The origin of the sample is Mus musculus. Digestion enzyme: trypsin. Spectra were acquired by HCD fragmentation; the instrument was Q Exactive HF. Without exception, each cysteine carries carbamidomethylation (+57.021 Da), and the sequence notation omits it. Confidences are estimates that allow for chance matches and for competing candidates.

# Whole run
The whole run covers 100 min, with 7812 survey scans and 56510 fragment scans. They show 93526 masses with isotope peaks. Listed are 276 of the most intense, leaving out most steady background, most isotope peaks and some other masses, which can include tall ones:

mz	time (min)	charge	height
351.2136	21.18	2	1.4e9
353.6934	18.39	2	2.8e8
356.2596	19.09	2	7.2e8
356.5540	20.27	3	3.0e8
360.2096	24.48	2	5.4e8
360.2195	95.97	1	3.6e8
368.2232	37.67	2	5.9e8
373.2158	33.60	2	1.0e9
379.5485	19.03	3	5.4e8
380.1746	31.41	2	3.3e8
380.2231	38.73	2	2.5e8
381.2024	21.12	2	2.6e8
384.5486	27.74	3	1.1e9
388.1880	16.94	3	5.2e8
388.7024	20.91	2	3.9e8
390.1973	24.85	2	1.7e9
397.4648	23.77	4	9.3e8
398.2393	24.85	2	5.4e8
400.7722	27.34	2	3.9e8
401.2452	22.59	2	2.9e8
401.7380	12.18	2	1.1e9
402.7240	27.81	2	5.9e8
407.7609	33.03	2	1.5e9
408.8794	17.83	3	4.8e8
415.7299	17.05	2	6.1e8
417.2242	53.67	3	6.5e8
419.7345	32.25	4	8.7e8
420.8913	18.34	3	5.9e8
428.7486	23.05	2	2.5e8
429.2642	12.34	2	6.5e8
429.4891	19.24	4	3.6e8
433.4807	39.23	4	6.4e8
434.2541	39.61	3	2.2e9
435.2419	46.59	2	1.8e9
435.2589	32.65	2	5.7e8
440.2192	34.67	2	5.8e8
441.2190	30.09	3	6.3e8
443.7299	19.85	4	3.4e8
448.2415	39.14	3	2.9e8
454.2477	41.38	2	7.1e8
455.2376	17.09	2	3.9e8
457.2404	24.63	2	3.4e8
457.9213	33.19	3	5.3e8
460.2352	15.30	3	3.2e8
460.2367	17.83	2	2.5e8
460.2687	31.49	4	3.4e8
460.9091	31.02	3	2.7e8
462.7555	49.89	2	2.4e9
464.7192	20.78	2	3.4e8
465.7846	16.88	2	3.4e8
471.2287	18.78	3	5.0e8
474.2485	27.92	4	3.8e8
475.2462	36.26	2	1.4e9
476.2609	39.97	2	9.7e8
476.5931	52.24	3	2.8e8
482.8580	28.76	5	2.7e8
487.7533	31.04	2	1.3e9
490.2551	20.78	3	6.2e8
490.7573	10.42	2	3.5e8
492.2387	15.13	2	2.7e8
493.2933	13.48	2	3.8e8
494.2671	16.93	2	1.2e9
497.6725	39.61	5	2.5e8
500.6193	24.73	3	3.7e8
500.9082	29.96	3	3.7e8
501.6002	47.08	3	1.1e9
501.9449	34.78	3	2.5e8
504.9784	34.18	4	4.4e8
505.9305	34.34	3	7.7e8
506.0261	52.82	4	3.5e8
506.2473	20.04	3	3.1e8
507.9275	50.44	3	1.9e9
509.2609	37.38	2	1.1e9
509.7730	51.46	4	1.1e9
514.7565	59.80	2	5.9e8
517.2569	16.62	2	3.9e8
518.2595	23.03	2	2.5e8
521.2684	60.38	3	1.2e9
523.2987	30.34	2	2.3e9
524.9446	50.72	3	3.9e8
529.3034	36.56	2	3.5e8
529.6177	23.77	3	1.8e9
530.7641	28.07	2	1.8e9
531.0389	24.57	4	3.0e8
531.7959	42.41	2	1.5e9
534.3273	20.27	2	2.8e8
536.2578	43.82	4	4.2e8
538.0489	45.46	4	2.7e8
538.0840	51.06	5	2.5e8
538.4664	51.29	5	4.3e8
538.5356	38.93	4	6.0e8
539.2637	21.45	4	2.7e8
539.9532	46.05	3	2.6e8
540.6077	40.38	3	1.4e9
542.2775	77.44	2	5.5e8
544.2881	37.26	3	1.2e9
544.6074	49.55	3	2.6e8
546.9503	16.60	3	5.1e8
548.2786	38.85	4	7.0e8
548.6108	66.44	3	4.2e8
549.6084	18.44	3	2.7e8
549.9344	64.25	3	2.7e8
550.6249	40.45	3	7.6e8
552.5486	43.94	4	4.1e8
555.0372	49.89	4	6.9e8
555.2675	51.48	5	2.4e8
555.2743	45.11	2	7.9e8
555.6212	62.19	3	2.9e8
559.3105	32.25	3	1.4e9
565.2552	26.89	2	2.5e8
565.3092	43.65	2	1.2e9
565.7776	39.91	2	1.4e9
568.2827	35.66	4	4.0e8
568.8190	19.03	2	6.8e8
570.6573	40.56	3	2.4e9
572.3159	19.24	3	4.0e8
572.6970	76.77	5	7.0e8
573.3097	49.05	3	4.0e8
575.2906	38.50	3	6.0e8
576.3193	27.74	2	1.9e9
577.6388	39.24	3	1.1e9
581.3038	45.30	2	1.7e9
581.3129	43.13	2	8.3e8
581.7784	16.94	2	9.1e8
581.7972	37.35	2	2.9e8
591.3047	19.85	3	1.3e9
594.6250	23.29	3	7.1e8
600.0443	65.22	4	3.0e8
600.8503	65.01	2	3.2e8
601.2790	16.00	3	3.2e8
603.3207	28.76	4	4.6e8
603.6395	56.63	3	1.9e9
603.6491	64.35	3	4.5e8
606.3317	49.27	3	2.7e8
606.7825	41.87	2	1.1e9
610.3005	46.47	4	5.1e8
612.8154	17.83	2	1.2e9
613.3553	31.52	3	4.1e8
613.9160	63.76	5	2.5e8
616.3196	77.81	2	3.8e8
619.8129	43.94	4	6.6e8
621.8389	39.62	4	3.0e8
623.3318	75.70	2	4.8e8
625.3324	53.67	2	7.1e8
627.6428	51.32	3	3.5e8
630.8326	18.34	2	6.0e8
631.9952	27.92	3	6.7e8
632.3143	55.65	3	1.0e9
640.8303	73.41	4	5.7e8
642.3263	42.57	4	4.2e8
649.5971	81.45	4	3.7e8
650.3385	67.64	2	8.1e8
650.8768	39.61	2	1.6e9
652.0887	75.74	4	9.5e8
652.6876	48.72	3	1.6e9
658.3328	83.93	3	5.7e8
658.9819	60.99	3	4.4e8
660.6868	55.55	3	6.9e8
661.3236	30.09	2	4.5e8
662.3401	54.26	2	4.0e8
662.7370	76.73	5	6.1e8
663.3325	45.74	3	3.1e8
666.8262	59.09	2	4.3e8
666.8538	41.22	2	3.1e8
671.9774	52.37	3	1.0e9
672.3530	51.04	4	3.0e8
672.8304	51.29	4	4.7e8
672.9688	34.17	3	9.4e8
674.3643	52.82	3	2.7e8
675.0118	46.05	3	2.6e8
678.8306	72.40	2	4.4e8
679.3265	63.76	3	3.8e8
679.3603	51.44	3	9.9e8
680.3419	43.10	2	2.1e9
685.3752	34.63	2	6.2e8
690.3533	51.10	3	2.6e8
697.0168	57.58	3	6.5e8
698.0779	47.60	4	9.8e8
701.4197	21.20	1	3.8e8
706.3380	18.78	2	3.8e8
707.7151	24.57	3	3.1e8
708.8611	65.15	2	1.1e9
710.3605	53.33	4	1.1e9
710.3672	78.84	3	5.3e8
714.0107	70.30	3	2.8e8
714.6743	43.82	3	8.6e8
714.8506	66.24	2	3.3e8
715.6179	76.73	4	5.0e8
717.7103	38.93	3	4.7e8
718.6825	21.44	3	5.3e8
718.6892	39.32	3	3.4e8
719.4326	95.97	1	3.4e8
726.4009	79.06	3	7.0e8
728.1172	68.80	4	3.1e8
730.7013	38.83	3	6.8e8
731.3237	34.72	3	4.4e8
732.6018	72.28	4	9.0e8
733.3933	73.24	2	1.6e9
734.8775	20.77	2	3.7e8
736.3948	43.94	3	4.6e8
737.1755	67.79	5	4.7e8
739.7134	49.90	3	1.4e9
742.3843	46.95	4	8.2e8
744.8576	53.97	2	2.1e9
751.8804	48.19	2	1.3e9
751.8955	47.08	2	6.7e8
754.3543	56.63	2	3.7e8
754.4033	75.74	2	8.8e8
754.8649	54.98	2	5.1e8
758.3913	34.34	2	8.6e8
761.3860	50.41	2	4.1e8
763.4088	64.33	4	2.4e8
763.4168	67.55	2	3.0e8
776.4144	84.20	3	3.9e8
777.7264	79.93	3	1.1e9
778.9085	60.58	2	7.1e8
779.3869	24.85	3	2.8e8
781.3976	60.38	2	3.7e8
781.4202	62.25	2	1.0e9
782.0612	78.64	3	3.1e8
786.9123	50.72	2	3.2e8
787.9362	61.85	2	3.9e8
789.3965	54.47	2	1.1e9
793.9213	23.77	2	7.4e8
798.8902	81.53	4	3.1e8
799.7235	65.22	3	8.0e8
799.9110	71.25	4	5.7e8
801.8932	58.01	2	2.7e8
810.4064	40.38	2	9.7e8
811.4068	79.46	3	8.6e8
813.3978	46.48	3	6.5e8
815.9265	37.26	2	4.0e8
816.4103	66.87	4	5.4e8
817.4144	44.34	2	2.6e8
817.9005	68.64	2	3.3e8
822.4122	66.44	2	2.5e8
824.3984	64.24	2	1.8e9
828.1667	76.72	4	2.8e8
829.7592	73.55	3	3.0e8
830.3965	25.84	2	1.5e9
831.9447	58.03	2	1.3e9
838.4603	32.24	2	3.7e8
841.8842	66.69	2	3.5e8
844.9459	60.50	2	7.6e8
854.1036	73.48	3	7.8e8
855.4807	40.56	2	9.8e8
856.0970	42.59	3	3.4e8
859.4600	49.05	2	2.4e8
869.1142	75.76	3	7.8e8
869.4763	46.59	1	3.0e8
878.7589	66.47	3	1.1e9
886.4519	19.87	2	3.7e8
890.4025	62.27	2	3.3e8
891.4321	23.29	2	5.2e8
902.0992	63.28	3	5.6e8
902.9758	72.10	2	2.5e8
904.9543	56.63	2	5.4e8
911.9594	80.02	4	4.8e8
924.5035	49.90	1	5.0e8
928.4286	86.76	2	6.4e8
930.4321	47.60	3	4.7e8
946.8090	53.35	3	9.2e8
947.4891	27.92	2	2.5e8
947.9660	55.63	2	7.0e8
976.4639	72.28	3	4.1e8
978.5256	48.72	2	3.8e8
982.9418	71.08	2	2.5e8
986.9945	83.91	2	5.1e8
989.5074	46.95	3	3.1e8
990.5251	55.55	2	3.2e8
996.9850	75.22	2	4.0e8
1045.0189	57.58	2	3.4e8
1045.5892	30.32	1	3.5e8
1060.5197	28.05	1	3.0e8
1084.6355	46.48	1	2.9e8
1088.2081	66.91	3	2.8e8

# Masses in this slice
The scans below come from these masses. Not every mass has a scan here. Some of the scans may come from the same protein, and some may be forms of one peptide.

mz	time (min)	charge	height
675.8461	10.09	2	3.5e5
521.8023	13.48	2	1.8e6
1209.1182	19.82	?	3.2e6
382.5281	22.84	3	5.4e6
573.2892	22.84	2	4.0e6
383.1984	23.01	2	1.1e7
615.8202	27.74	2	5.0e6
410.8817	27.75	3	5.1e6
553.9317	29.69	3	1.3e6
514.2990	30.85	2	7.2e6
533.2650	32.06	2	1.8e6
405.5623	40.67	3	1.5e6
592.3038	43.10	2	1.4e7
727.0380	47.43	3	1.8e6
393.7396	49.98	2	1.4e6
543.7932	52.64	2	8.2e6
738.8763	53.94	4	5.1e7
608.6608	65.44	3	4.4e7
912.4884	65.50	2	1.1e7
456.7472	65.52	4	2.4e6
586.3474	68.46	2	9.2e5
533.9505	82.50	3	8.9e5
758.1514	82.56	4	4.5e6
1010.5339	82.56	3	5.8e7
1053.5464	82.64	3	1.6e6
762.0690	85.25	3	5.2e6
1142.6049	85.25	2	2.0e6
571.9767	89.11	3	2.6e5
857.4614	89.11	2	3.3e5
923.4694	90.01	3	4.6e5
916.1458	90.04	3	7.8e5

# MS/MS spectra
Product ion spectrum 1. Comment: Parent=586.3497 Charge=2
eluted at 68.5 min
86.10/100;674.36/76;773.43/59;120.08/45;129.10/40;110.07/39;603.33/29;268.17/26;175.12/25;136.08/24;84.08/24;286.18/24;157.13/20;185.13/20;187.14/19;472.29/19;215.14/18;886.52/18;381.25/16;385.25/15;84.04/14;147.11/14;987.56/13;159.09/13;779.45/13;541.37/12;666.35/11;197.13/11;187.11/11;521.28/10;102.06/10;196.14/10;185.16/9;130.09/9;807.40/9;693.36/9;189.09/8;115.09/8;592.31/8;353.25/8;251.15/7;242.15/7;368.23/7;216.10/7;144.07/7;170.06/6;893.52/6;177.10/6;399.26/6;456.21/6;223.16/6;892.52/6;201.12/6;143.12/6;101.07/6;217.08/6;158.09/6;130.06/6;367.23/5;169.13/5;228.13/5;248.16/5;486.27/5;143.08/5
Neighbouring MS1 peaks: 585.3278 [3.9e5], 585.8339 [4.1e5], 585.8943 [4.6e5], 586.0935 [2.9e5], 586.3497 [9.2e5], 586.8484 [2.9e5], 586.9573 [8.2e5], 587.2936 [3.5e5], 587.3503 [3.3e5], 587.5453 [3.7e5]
Peptide call: ALTLVAMSPLR
Probability correct: 99%
Identified fragments:
ion	m/z
L/I immonium	86.10
a2	157.13
y1-NH3	158.09
y1	175.12
b2	185.13
internal LT-CO	187.14
internal LT-H2O	197.13
internal LT	215.14
b3-H2O	268.17
b3	286.18
y3-NH3	368.23
b4-H2O	381.25
y3	385.25
b4	399.26
y4	472.29
y5	603.33
y6	674.36
y7	773.43
y8	886.52
y9	987.56
Apparently also in the isolation window: AAFGLSEAGFNTACLTK (3+), giving b2 143.08, y1 147.11, y2 248.16, y4 521.28, y5 592.31, y6 693.36, y7 807.40

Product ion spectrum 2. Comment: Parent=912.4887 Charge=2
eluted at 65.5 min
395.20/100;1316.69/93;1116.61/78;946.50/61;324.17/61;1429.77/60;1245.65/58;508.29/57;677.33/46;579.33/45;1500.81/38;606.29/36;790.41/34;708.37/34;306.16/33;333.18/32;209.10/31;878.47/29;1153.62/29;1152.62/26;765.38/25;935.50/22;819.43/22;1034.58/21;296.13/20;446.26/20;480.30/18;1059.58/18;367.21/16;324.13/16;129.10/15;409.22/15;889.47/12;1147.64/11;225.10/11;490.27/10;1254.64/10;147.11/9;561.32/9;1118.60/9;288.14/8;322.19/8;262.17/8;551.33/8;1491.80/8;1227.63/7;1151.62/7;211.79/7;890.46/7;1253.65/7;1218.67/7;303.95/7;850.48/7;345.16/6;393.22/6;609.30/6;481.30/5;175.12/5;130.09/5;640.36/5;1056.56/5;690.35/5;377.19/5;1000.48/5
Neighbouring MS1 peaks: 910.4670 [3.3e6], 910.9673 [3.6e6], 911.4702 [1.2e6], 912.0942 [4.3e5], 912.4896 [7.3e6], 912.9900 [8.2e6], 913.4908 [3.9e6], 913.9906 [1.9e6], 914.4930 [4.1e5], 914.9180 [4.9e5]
Peptide call: VSHALAEGLGVIACIGEK
Probability correct: 99%
Identified fragments:
ion	m/z
y1-H2O	129.10
y1-NH3	130.09
y1	147.11
internal HA	209.10
internal SH	225.10
internal SHA	296.13
b3-H2O	306.16
internal HAL	322.19
b3	324.17
y3	333.18
internal IAC	345.16
a4	367.21
b4-H2O	377.19
internal HALA	393.22
b4	395.20
internal SHAL	409.22
y4	446.26
b5-H2O	490.27
b5	508.29
a6	551.33
b6-H2O	561.32
b6	579.33
y5	606.29
y6	677.33
b7-H2O	690.35
b7	708.37
b8	765.38
y7	790.41
y16++	819.43
a9	850.48
b9	878.47
y8	889.47
b10	935.50
y9	946.50
y10	1059.58
y11	1116.61
b12	1147.64
b13	1218.67
y12-H2O	1227.63
y12	1245.65
y13	1316.69
y14	1429.77
b15	1491.80
y15	1500.81

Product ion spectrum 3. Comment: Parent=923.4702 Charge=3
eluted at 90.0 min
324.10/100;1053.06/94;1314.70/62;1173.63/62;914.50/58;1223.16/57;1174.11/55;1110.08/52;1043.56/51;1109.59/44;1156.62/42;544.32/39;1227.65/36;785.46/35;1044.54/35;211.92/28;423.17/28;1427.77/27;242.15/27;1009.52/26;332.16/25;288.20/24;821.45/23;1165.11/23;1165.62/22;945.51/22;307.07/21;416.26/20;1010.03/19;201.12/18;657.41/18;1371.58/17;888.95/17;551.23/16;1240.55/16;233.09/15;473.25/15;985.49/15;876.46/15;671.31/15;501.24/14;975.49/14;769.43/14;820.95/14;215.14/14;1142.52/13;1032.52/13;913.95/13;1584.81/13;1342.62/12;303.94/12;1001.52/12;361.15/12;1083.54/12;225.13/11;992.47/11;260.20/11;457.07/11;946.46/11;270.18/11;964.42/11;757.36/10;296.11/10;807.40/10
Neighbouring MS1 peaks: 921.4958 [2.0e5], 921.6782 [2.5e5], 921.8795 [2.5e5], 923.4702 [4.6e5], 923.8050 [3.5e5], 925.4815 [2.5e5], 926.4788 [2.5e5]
Peptide call: no confident match

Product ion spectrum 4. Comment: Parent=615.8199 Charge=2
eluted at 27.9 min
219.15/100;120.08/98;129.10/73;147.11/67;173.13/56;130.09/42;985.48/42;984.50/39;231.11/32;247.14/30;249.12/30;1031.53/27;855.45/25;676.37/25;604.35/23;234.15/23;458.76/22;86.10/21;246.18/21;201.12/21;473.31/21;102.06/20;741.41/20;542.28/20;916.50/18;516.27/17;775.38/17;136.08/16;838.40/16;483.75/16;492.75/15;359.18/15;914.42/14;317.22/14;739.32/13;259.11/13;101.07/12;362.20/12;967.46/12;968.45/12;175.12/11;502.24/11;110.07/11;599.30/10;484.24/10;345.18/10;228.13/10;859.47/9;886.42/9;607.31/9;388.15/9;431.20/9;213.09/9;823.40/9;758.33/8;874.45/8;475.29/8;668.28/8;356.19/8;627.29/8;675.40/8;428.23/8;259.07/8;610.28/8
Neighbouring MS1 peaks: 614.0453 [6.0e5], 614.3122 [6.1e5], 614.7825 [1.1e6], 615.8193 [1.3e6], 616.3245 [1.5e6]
Peptide call: FVENHMGVAVK
Probability correct: 99%
Identified fragments:
ion	m/z
E immonium	102.06
H immonium	110.07
F immonium	120.08
y1-H2O	129.10
y1-NH3	130.09
y1	147.11
a2	219.15
internal GVA	228.13
y2	246.18
b2	247.14
y3	317.22
y8++	428.23
y5	473.31
y9-H2O++	483.75
y9++	492.75
y10++	542.28
a5	599.30
y6	604.35
p-NH3++	607.31
b5	627.29
y7	741.41
b6	758.33
y8	855.45
b8	914.42
y9	984.50
Apparently also in the isolation window: EFEM(ox)SNLQSK (2+), giving y2 234.15, y3 362.20, y4 475.29, y6 676.37, y7 823.40

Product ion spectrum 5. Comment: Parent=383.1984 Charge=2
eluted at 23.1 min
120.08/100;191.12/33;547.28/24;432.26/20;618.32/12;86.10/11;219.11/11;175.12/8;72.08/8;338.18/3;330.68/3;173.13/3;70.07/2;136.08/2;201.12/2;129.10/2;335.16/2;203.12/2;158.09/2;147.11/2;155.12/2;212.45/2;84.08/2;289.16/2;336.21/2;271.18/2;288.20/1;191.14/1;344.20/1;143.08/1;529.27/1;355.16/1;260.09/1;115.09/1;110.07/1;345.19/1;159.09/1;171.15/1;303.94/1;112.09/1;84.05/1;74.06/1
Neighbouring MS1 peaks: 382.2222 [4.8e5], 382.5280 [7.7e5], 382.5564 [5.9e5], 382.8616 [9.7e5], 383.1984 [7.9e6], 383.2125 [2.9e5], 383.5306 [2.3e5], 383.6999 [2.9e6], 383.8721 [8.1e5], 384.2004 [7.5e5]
Peptide call: FADGSIR
Probability correct: 99%
Identified fragments:
ion	m/z
L/I immonium	86.10
R-NH3 immonium	112.09
F immonium	120.08
y1-NH3	158.09
internal SI-CO	173.13
y1	175.12
a2	191.12
internal SI	201.12
b2	219.11
internal DGS	260.09
y2-NH3	271.18
y2	288.20
y4	432.26
y5-H2O	529.27
y5	547.28
y6	618.32

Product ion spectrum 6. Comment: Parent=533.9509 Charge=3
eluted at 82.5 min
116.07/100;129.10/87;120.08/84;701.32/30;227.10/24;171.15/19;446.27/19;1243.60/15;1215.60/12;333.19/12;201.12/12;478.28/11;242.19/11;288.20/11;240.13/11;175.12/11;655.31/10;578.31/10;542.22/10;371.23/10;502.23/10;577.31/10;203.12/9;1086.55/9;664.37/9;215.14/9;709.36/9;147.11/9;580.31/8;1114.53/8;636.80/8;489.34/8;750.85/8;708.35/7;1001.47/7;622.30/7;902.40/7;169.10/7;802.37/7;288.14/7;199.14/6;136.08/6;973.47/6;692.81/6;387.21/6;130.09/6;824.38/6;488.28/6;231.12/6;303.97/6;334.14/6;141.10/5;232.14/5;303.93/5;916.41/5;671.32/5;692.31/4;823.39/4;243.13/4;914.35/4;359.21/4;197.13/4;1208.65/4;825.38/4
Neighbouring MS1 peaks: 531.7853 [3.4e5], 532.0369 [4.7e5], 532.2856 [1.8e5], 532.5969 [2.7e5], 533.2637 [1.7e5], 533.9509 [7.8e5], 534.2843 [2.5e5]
Peptide call: LKEIVTNFLAGFEP with a sodium ion in place of a proton (+21.982 Da); the site is not settled
Probability correct: 90%
Identified fragments:
ion	m/z
y1	116.07
F immonium	120.08
b2	242.19
b3	371.23
y5	542.22
y6	655.31
y7	802.37
y8	916.41

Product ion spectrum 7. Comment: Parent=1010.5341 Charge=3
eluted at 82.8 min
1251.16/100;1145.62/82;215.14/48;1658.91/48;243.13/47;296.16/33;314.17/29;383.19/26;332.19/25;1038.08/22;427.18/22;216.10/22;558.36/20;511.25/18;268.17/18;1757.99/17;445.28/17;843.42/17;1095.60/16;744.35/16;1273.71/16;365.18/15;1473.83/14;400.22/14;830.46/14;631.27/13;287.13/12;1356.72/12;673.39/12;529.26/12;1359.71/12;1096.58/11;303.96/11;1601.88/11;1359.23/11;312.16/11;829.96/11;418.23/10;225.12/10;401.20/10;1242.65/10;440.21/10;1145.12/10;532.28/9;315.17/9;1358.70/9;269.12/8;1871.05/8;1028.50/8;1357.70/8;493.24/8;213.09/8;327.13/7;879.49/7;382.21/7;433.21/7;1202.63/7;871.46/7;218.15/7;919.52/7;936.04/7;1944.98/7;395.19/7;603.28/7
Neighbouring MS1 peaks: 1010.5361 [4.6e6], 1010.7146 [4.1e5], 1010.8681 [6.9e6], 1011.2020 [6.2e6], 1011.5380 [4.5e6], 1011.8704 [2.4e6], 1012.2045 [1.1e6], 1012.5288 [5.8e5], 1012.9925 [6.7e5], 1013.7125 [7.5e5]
Peptide call: ELASQPDVDGFLVGGASLKPEFVDIINAK
Probability correct: 99%
Identified fragments:
ion	m/z
internal PD	213.09
a2	215.14
internal SQ	216.10
y2	218.15
b2-H2O	225.12
b2	243.13
internal ASQ-H2O	269.12
internal ASQ	287.13
b3-H2O	296.16
internal PDV	312.16
b3	314.17
y3-NH3	315.17
y3	332.19
b4-H2O	383.19
internal LASQ	400.22
b4	401.20
internal PDVD	427.18
internal DGFL	433.21
internal QPDV	440.21
y4	445.28
b5-H2O	511.25
b5	529.26
y5	558.36
y6	673.39
y16++	829.96
y16++ M+1	830.46
y17++	879.49
y8	919.52
y18++	936.04
y20++	1038.08
y21++	1095.60
y22++	1145.12
y10	1145.62
y23++	1202.63
y24-NH3++	1242.65
y24++	1251.16
y11	1273.71
y26++	1358.70
y13	1473.83
y15	1601.88
y16	1658.91
y17	1757.99
y18	1871.05

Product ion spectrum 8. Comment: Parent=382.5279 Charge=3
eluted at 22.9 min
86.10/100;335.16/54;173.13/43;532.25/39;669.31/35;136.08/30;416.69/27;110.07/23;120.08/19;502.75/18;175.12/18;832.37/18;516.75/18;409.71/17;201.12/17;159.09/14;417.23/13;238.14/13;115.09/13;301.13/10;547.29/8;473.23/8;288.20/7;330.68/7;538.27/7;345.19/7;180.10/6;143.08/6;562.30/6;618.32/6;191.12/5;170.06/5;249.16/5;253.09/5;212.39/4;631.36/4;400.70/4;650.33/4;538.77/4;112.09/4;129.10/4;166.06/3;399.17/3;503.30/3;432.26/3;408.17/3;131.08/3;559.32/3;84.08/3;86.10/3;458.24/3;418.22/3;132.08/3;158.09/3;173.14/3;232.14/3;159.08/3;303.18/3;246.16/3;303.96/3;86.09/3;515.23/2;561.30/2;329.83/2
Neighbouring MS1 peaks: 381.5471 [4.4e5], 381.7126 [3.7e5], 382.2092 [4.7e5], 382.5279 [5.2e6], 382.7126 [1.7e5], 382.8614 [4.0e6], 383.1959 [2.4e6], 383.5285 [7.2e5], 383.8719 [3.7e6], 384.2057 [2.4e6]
Peptide call: ISLYHDNAGR
Probability correct: 99%
Identified fragments:
ion	m/z
L/I immonium	86.10
H immonium	110.07
R-NH3 immonium	112.09
Y immonium	136.08
y1-NH3	158.09
a2	173.13
y1	175.12
b2	201.12
y2	232.14
internal HD	253.09
internal YH	301.13
y3	303.18
y6++	335.16
y7-NH3++	408.17
y7++	416.69
y8++	473.23
y9++	516.75
y5	532.25
y6	669.31
y7	832.37

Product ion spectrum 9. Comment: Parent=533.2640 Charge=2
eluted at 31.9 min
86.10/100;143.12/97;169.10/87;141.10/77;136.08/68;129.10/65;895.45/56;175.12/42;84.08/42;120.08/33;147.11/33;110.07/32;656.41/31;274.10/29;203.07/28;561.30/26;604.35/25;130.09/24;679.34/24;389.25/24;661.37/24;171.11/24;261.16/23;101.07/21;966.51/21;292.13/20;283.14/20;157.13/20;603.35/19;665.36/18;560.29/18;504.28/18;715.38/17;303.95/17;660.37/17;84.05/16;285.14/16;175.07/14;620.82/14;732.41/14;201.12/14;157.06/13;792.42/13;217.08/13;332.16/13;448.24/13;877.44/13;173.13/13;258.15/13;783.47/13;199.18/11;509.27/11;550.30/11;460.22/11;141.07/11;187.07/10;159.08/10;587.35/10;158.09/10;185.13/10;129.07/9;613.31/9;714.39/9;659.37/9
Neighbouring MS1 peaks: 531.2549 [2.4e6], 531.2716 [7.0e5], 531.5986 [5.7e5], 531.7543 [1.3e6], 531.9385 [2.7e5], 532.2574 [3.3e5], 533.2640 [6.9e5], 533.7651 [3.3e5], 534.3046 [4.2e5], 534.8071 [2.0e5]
Peptide call: SDALEFQQK
Probability correct: 99%
Identified fragments:
ion	m/z
E-H2O immonium	84.05
K-NH3 immonium	84.08
L/I immonium	86.10
Q immonium	101.07
F immonium	120.08
y1-H2O	129.10
y1-NH3	130.09
y1	147.11
a2	175.07
b2	203.07
y2-NH3	258.15
b3	274.10
y4	550.30
y5	679.34
y6	792.42

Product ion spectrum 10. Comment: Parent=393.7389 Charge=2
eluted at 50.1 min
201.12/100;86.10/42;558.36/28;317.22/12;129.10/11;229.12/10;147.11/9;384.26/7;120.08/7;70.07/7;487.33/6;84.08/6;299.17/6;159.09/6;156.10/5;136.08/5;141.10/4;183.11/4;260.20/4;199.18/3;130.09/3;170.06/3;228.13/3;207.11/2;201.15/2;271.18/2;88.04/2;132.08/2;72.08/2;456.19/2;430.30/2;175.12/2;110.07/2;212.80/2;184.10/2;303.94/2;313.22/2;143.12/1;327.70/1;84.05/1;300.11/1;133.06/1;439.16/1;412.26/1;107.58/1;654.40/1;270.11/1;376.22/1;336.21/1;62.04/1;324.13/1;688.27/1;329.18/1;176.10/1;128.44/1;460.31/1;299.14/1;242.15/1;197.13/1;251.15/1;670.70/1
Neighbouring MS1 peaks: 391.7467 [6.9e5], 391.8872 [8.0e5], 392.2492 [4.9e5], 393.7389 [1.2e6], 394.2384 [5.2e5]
Peptide call: DIAGIGLK
Probability correct: 99%
Identified fragments:
ion	m/z
K-NH3 immonium	84.08
L/I immonium	86.10
a1	88.04
y1-H2O	129.10
y1-NH3	130.09
y1	147.11
a2	201.12
internal GIG	228.13
b2	229.12
internal IAG	242.15
y2	260.20
internal AGIG	299.17
y3	317.22
y4	430.30
y5	487.33
y6	558.36

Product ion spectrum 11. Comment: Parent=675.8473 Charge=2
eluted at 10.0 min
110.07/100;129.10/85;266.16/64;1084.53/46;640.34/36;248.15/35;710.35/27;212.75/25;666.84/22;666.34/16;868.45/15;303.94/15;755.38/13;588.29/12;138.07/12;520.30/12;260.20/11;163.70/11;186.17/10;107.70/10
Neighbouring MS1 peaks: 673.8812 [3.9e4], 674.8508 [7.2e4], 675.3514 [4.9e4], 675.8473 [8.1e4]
Peptide call: HKKAHSCQEPK with an M+1 precursor
Probability correct: 30%
Identified fragments:
ion	m/z
H immonium	110.07
y1-H2O	129.10
b2-H2O	248.15
b2	266.16
p-H2O++	666.34
p-NH3++	666.84
y9	1084.53

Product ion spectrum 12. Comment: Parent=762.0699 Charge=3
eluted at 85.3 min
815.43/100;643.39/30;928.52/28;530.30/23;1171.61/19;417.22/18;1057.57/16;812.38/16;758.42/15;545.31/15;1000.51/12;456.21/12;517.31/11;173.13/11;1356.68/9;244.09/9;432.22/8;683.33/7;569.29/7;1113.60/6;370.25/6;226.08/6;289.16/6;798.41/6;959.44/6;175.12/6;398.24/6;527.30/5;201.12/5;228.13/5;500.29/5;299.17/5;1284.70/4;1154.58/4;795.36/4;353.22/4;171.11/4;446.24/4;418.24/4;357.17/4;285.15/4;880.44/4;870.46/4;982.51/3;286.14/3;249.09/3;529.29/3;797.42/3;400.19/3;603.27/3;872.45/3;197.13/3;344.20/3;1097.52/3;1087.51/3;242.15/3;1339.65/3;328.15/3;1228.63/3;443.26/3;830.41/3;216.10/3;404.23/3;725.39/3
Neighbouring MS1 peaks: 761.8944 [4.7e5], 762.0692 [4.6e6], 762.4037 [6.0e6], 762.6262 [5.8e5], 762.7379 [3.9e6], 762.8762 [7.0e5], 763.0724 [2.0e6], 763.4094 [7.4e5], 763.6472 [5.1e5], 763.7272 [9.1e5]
Peptide call: VGIGAFPTEQINEIGDLLQNR
Probability correct: 99%
Identified fragments:
ion	m/z
internal GI	171.11
y1	175.12
internal NE-CO	216.10
internal NE-H2O	226.08
internal IN	228.13
internal QI	242.15
internal NE	244.09
internal IGD	286.14
y2	289.16
internal GIGA	299.17
internal PTE	328.15
a5	370.25
b5	398.24
y3-NH3	400.19
y3	417.22
internal PTEQ	456.21
a6	517.31
b6-H2O	527.30
y4	530.30
b6	545.31
internal PTEQI	569.29
y5	643.39
internal PTEQIN	683.33
b8-H2O	725.39
y6	758.42
y7-H2O	797.42
y7-NH3	798.41
y7	815.43
b9	872.45
y8	928.52
b10-H2O	982.51
b10	1000.51
y9	1057.57
b11	1113.60
y10-NH3	1154.58
y10	1171.61
y11	1284.70
b13-NH3	1339.65
b13	1356.68

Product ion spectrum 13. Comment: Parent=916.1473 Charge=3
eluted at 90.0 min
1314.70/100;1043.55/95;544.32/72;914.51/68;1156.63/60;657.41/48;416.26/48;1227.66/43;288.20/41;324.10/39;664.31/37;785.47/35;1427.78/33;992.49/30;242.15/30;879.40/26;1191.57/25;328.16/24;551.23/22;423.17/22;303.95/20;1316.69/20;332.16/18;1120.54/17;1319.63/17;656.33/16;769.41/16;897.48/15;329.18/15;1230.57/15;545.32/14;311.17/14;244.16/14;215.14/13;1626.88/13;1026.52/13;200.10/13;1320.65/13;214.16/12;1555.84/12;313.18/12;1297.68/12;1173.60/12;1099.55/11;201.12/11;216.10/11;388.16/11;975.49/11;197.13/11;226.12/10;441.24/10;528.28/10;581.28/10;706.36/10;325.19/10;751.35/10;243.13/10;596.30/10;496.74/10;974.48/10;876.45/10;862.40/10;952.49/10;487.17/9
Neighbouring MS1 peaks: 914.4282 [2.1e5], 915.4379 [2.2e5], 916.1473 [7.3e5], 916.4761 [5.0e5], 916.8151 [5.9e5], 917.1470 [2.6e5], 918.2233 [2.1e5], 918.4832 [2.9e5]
Peptide call: YCVQLSQIQAQISALEEQLQQIR
Probability correct: 99%
Identified fragments:
ion	m/z
internal QA	200.10
internal LS	201.12
internal QL-CO	214.16
internal LE-CO	215.14
internal SQ	216.10
internal QL	242.15
internal LE	243.13
y2	288.20
internal QLS-H2O	311.17
internal IQA	313.18
b2	324.10
internal QAQ	328.16
internal QLS	329.18
internal CVQ	388.16
y3	416.26
b3	423.17
internal QIQA	441.24
y4	544.32
b4	551.23
y5	657.41
b5	664.31
b6	751.35
y13-H2O++	769.41
y6	785.47
b7	879.40
y7-NH3	897.48
y7	914.51
b8-H2O	974.48
b8	992.49
y8-NH3	1026.52
y8	1043.55
b9	1120.54
y9	1156.63
b10	1191.57
y10	1227.66
y11-NH3	1297.68
y11	1314.70
b11	1319.63
y12	1427.78
y13	1555.84
y14	1626.88

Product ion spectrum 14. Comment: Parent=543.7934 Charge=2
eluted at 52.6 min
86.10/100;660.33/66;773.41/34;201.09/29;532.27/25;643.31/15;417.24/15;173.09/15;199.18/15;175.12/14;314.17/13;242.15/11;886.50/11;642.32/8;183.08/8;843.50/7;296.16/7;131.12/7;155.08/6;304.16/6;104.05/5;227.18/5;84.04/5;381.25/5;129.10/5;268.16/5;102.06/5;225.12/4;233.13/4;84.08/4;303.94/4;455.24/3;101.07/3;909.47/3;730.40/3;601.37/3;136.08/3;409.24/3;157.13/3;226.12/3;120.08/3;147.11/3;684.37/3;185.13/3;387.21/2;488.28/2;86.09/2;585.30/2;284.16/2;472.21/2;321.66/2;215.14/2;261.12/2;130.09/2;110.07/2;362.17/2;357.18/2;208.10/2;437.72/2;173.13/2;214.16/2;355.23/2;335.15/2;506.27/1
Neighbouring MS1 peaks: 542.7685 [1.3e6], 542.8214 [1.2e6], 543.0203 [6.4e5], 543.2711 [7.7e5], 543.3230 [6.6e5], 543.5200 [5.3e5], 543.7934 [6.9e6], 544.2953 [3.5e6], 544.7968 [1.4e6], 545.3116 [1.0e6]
Peptide call: EALIQDLER
Probability correct: 99%
Identified fragments:
ion	m/z
E-H2O immonium	84.04
L/I immonium	86.10
Q immonium	101.07
a1	102.06
internal AL-CO	157.13
a2	173.09
y1	175.12
b2-H2O	183.08
internal AL	185.13
internal LI-CO	199.18
b2	201.09
internal IQ-CO	214.16
internal LI	227.18
internal IQ	242.15
b3-H2O	296.16
y2	304.16
b3	314.17
y5-H2O++	321.66
internal LIQ	355.23
internal IQD	357.18
y6++	387.21
b4-H2O	409.24
y3	417.24
y4	532.27
y5-H2O	642.32
y5-NH3	643.31
y5	660.33
y6	773.41
y7	886.50

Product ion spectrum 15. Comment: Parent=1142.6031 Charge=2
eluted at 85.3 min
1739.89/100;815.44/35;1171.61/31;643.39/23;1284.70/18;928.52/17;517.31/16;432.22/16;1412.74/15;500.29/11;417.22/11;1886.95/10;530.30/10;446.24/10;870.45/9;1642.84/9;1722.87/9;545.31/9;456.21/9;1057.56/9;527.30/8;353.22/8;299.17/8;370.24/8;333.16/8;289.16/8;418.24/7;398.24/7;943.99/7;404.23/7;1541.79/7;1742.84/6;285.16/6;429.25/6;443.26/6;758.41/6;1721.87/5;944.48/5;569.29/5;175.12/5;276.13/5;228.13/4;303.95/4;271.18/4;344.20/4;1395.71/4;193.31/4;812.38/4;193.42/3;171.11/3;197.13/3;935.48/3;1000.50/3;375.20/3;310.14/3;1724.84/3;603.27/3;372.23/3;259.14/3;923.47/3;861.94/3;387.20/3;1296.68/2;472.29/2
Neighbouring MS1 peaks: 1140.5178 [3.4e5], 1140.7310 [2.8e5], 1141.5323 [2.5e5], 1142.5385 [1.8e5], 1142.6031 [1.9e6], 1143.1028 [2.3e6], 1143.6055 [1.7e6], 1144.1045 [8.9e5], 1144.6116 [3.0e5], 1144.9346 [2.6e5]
The same neutral mass as scan 12, at another charge and at about the same time. Recurring here: that scan's y4, y5, y6, y7, y8, y9, y10 and y11.
Peptide call: VGIGAFPTEQINEIGDLLQNR
Probability correct: 99%
Identified fragments:
ion	m/z
internal GI	171.11
y1	175.12
internal IN	228.13
internal GAF	276.13
y2	289.16
internal GIGA	299.17
a5	370.24
b5	398.24
y3	417.22
internal PTEQ	456.21
a6	517.31
b6-H2O	527.30
y4	530.30
b6	545.31
internal PTEQI	569.29
y5	643.39
y6	758.41
y7	815.44
y15-NH3++	861.94
y15++	870.45
y8	928.52
y16-NH3++	935.48
y16++	943.99
b10	1000.50
y9	1057.56
y10	1171.61
y11	1284.70
y12-NH3	1395.71
y12	1412.74
y13	1541.79
y14	1642.84
y15-H2O	1721.87
y15-NH3	1722.87
y15	1739.89
y16	1886.95

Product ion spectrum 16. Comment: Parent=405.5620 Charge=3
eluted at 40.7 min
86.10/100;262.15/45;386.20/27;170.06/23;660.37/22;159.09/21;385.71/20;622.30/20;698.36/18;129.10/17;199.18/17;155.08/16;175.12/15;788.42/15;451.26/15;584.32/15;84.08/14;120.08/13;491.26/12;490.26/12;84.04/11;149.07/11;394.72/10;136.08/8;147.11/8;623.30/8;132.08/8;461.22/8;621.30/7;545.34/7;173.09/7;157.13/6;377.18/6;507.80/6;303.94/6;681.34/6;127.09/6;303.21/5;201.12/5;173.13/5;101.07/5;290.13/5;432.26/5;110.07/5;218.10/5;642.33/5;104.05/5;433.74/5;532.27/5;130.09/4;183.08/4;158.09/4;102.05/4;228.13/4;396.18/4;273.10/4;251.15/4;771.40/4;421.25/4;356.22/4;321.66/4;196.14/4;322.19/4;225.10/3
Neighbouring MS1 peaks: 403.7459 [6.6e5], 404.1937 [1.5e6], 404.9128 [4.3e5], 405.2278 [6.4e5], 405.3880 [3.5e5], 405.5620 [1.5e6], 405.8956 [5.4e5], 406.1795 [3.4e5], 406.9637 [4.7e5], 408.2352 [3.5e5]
Against scan 14, this peptide measures about 128.09 Da heavier. Moved by the same mass: scan 14's y1 to 303.21 (y2 here), y2 to 432.26 (y3 here), y3 to 545.34 (y4 here), y4 to 660.37 (y5 here), y5 to 788.42 (y6 here).
Peptide call: EALIQDLERK
Probability correct: 99%
Identified fragments:
ion	m/z
E-H2O immonium	84.04
K-NH3 immonium	84.08
L/I immonium	86.10
Q immonium	101.07
a1	102.05
y1-H2O	129.10
y1-NH3	130.09
y1	147.11
a2	173.09
b2-H2O	183.08
y2	303.21
y6-H2O++	385.71
y6-NH3++	386.20
y6++	394.72
y3	432.26
y7++	451.26
y8++	507.80
y4	545.34
y5	660.37
y6-NH3	771.40
y6	788.42

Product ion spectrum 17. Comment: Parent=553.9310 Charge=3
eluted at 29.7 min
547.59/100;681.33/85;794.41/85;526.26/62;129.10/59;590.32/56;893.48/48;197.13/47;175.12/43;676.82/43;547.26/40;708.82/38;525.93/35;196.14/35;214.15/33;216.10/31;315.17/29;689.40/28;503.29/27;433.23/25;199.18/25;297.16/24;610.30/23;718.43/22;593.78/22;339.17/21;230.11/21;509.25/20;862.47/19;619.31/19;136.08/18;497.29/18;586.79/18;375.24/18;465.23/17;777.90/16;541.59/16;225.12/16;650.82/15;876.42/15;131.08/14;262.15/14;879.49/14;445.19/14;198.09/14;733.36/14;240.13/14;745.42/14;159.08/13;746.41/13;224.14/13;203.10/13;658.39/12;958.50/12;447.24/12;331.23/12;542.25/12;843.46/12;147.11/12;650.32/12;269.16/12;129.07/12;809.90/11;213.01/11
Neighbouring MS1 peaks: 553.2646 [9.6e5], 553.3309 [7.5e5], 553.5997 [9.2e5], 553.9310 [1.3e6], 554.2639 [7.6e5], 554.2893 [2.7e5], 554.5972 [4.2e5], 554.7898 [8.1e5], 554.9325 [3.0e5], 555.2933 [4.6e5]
Peptide call: SAAMLGNSEDHTALSR
Probability correct: 80%
Identified fragments:
ion	m/z
a2	131.08
b2	159.08
y1	175.12
b3	230.11
y2	262.15
y3	375.24
y11++	593.78
y12++	650.32
y12++ M+1	650.82
Apparently also in the isolation window: NTVIATGGYGR (2+), giving b2 216.10, b3 315.17, y5 509.25, y7 681.33, y8 794.41

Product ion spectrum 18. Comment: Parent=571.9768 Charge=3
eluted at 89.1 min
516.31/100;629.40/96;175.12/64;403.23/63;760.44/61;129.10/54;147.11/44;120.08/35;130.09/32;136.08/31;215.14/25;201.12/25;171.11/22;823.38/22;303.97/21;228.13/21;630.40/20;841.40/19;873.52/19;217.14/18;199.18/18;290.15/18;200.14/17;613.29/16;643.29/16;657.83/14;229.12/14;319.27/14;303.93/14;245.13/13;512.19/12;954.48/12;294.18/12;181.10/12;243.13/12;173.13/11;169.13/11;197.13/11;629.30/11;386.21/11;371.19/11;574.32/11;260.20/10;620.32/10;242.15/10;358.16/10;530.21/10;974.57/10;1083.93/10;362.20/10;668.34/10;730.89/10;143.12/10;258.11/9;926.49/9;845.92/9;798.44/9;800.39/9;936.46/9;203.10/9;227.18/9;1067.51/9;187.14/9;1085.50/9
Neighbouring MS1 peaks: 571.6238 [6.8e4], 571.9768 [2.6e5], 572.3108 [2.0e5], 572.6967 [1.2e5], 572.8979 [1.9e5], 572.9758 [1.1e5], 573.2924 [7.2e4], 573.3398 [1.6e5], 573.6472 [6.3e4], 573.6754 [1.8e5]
Peptide call: LGDDLEPTLMLLLDR
Probability correct: 98%
Identified fragments:
ion	m/z
a2	143.12
b2	171.11
y1	175.12
internal TL-CO	187.14
internal TL-H2O	197.13
internal LL-CO	199.18
internal DL-CO	201.12
internal TL	215.14
internal LM-CO	217.14
internal LL	227.18
internal DL	229.12
internal LE	243.13
internal LM	245.13
y2	290.15
internal DLE	358.16
y3-NH3	386.21
y3	403.23
y4	516.31
y5	629.40
b6	643.29
y6	760.44
b8-H2O	823.38
b8	841.40
y7	873.52
b9-H2O	936.46
b9	954.48
y8	974.57
b10-H2O	1067.51

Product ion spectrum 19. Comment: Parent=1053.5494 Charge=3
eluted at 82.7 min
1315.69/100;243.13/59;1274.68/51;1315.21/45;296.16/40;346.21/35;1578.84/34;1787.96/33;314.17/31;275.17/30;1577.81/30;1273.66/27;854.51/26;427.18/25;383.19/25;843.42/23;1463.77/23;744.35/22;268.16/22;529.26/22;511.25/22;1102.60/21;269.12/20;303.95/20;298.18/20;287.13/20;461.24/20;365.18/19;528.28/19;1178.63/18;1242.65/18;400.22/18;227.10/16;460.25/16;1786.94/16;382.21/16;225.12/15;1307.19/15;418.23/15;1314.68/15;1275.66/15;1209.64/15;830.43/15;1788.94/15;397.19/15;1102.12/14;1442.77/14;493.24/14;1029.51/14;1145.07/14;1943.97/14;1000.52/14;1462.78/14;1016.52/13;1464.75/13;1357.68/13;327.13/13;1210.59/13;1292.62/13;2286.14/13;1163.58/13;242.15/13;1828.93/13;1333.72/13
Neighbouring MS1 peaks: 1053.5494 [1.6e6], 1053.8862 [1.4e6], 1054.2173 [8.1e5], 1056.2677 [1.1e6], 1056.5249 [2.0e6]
Relative to scan 7, this peptide measures about 129.05 Da heavier. Recurring here: that scan's b2, b3 and b5. Shifted by that mass, divided by the ion's charge: scan 7's y3 to 461.24 (y4 here), y10 to 1274.68 (y11 here), y16 to 1787.96 (y17 here), y20++ to 1102.60 (y21++ here), y22++ to 1209.64 (y23++ here).
Peptide call: ELASQPDVDGFLVGGASLKPEFVDIIN(deam)AKQ
Probability correct: 80%
Identified fragments:
ion	m/z
b2-H2O	225.12
b2	243.13
internal ASQ-H2O	269.12
y2	275.17
internal ASQ	287.13
b3-H2O	296.16
b3	314.17
y3	346.21
b4-H2O	383.19
internal LASQ	400.22
internal PDVD	427.18
y4	461.24
b5-H2O	511.25
b5	529.26
y21++	1102.60
y23++	1209.64
y11	1274.68
y25-NH3++	1307.19
y25++	1315.69
y17	1787.96

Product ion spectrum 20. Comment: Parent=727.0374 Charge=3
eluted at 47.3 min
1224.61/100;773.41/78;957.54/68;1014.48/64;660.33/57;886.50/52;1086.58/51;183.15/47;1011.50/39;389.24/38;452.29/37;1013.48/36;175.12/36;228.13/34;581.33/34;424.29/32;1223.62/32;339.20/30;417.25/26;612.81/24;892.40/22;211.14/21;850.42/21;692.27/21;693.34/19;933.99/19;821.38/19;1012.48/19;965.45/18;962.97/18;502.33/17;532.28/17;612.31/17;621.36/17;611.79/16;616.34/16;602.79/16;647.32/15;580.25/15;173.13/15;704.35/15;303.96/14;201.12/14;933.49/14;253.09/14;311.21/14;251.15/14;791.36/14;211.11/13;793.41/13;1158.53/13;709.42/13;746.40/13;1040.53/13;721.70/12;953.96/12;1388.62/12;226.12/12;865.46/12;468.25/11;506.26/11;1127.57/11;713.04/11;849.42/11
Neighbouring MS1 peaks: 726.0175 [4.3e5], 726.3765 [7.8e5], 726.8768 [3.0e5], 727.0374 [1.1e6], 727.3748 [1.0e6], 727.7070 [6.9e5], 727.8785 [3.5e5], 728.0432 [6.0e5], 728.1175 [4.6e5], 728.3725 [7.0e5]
Compared with scan 14, the neutral mass is about 1092.52 Da heavier. The peaks in common include that scan's y1, y3, y4, y5, y6 and y7.
Peptide call: TPDHEIQGSKEALIQDLER
Probability correct: 99%
Identified fragments:
ion	m/z
y1	175.12
y3	417.25
y4	532.28
b5	580.25
b11-H2O++	602.79
b11++	611.79
b12++	647.32
y5	660.33
y6	773.41
b7	821.38
y7	886.50
y16++	933.49
y16++ M+1	933.99
y8	957.54
b9	965.45
y9	1086.58

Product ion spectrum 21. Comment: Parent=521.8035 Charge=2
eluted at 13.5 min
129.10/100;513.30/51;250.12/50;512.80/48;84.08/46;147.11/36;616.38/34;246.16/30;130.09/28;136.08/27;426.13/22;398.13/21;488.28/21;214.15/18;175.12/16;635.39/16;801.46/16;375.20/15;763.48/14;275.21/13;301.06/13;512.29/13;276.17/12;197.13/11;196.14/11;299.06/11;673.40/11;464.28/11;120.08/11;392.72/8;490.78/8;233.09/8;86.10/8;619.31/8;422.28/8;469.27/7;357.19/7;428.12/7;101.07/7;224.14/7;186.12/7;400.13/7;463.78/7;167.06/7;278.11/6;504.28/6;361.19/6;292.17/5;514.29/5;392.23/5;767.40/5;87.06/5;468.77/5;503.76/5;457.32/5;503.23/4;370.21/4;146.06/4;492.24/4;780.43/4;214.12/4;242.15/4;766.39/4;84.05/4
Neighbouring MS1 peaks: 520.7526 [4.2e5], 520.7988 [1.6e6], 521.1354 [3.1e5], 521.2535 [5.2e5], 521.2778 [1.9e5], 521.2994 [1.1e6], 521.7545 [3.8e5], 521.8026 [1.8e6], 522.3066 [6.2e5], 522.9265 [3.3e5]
Peptide call: QIQVQTVAR
Probability correct: 98%
Identified fragments:
ion	m/z
Q-NH3 immonium	84.05
L/I immonium	86.10
a1	101.07
y1	175.12
a2	214.15
b2-H2O	224.14
b2	242.15
y2	246.16
b3	370.21
y7-H2O++	392.23
y7-NH3++	392.72
b4	469.27
p-H2O++	512.80
p-NH3++	513.30
y6	673.40
b7-NH3	780.43
y7	801.46

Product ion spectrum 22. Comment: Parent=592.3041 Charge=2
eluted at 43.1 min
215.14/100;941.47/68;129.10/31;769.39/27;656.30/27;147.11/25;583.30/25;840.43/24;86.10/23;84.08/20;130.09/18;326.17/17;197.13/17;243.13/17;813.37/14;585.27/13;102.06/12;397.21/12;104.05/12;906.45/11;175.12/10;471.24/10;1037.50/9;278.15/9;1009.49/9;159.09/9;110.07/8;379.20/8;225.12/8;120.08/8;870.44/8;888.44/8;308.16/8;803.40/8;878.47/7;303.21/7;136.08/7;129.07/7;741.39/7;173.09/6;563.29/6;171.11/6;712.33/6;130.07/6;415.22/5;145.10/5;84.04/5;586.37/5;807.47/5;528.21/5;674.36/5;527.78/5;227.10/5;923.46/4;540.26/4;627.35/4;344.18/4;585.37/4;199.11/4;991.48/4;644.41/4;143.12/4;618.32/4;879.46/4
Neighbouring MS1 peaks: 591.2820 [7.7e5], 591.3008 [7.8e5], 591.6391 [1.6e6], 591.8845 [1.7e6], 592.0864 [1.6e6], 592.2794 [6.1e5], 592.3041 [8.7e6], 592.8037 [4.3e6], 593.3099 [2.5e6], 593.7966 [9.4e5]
Peptide call: ELTALAEQH(ox)R
Probability correct: 70%
Identified fragments:
ion	m/z
E-H2O immonium	84.04
L/I immonium	86.10
a1	102.06
H immonium	110.07
internal TA-CO	145.10
internal TA	173.09
y1	175.12
a2	215.14
b2-H2O	225.12
b2	243.13
b3-H2O	326.17
b3	344.18
b4-H2O	397.21
b4	415.22
y8++	471.24
y9++	527.78
p-H2O++	583.30
y4	585.27
y5	656.30
y6	769.39
y7	840.43
y8-H2O	923.46
y8	941.47
b9-H2O	991.48
b9	1009.49

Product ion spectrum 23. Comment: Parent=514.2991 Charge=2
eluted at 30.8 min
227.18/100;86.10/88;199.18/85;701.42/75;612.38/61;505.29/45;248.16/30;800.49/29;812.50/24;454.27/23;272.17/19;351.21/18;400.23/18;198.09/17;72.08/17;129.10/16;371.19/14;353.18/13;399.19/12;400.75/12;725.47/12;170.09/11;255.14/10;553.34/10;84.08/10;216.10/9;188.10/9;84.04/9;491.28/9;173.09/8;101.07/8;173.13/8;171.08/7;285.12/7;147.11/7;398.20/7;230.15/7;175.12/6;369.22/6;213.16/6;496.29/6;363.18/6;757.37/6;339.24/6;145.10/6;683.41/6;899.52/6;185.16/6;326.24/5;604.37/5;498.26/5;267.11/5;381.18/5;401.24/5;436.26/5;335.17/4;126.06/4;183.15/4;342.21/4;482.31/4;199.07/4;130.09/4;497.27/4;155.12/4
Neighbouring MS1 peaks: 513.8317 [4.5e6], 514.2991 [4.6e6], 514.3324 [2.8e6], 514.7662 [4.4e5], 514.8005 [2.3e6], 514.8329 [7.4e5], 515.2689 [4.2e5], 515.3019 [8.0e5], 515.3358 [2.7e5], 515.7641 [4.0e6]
Peptide call: QSSIVIQPR
Probability correct: 99%
Identified fragments:
ion	m/z
V immonium	72.08
Q-NH3 immonium	84.04
L/I immonium	86.10
a1	101.07
y1	175.12
a2	188.10
b2-H2O	198.09
b2-NH3	199.07
b2	216.10
y2-NH3	255.14
y2	272.17
b3-H2O	285.12
b4-H2O	398.20
b4-NH3	399.19
y3	400.23
y4-NH3	496.29
b5-H2O	497.27
b5-NH3	498.26
p-H2O++	505.29
y5	612.38
y6	725.47
y7	812.50
y8	899.52
Apparently also in the isolation window: IIVPLKDTK (2+), giving y1 147.11, b2 227.18, y2 248.16, b3 326.24, y3 363.18, y4 491.28, y5 604.37, y6 701.42, y7 800.49

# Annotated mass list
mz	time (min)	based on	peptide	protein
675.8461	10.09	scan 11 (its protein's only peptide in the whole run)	HKKAHSCQEPK with an M+1 precursor (only a guess)	Rreb1, if the peptide is right (rests on one peptide)
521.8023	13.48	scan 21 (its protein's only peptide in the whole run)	QIQVQTVAR	Sptbn5 (rests on one peptide)
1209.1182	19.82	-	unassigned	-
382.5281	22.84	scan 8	ISLYHDNAGR	Myot
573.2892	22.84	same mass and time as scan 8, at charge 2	ISLYHDNAGR	Myot
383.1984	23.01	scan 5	FADGSIR	Sdha
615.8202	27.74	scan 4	FVENHMGVAVK	Adss1
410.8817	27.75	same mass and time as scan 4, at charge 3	FVENHMGVAVK	Adss1
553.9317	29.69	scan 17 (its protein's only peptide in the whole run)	SAAMLGNSEDHTALSR (uncertain)	Snx2, if the peptide is right (rests on one peptide)
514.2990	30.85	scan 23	QSSIVIQPR	Myot
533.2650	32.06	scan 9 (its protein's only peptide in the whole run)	SDALEFQQK	Fyco1 (rests on one peptide)
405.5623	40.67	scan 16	EALIQDLERK	Myot
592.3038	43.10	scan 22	ELTALAEQH(ox)R (uncertain)	Golga4, if the peptide is right
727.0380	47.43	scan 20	TPDHEIQGSKEALIQDLER	Myot
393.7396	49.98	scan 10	DIAGIGLK	Cand2
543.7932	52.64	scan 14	EALIQDLER	Myot
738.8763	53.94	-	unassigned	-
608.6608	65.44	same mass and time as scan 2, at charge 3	VSHALAEGLGVIACIGEK	Tpi1
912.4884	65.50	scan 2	VSHALAEGLGVIACIGEK	Tpi1
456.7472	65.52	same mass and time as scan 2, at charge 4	VSHALAEGLGVIACIGEK	Tpi1
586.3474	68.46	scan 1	ALTLVAMSPLR	Cand2
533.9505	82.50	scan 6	LKEIVTNFLAGFEP, carrying a sodium ion in place of a proton (+21.982 Da) at an undetermined site	Atp5f1a
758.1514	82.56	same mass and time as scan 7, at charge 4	ELASQPDVDGFLVGGASLKPEFVDIINAK	Tpi1
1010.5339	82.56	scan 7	ELASQPDVDGFLVGGASLKPEFVDIINAK	Tpi1
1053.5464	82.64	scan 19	ELASQPDVDGFLVGGASLKPEFVDIIN(deam)AKQ (uncertain)	Tpi1, if the peptide is right
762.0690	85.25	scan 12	VGIGAFPTEQINEIGDLLQNR	Adss1
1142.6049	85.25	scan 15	VGIGAFPTEQINEIGDLLQNR	Adss1
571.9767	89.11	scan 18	LGDDLEPTLMLLLDR	Cand2
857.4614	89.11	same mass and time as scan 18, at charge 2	LGDDLEPTLMLLLDR	Cand2
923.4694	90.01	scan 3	unassigned	-
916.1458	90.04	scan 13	YCVQLSQIQAQISALEEQLQQIR	KRT10 of Homo sapiens (or a close relative), a contaminant

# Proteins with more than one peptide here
- Scans 1, 10 and 18: 3 peptides of Cullin-associated NEDD8-dissociated protein 2 (Cand2, Q6ZQ73). These scans cover residues 104-111, 605-619 and 632-642 of its 1235 residues.
- Scans 2 and 7: 2 peptides of Triosephosphate isomerase (Tpi1, P17751). These scans cover residues 114-131 and 220-248 of its 249 residues. Scan 19 may belong here too.
- Scans 4, 12 and 15: 2 peptides of Adenylosuccinate synthetase isozyme 1 (Adss1, P28650). These scans cover residues 305-325 and 432-442 of its 457 residues.
- Scans 8, 14, 16, 20 and 23: 5 peptides of Myotilin (Myot, Q9JIF9). These scans cover residues 37-45, 144-163 and 394-403 of its 496 residues.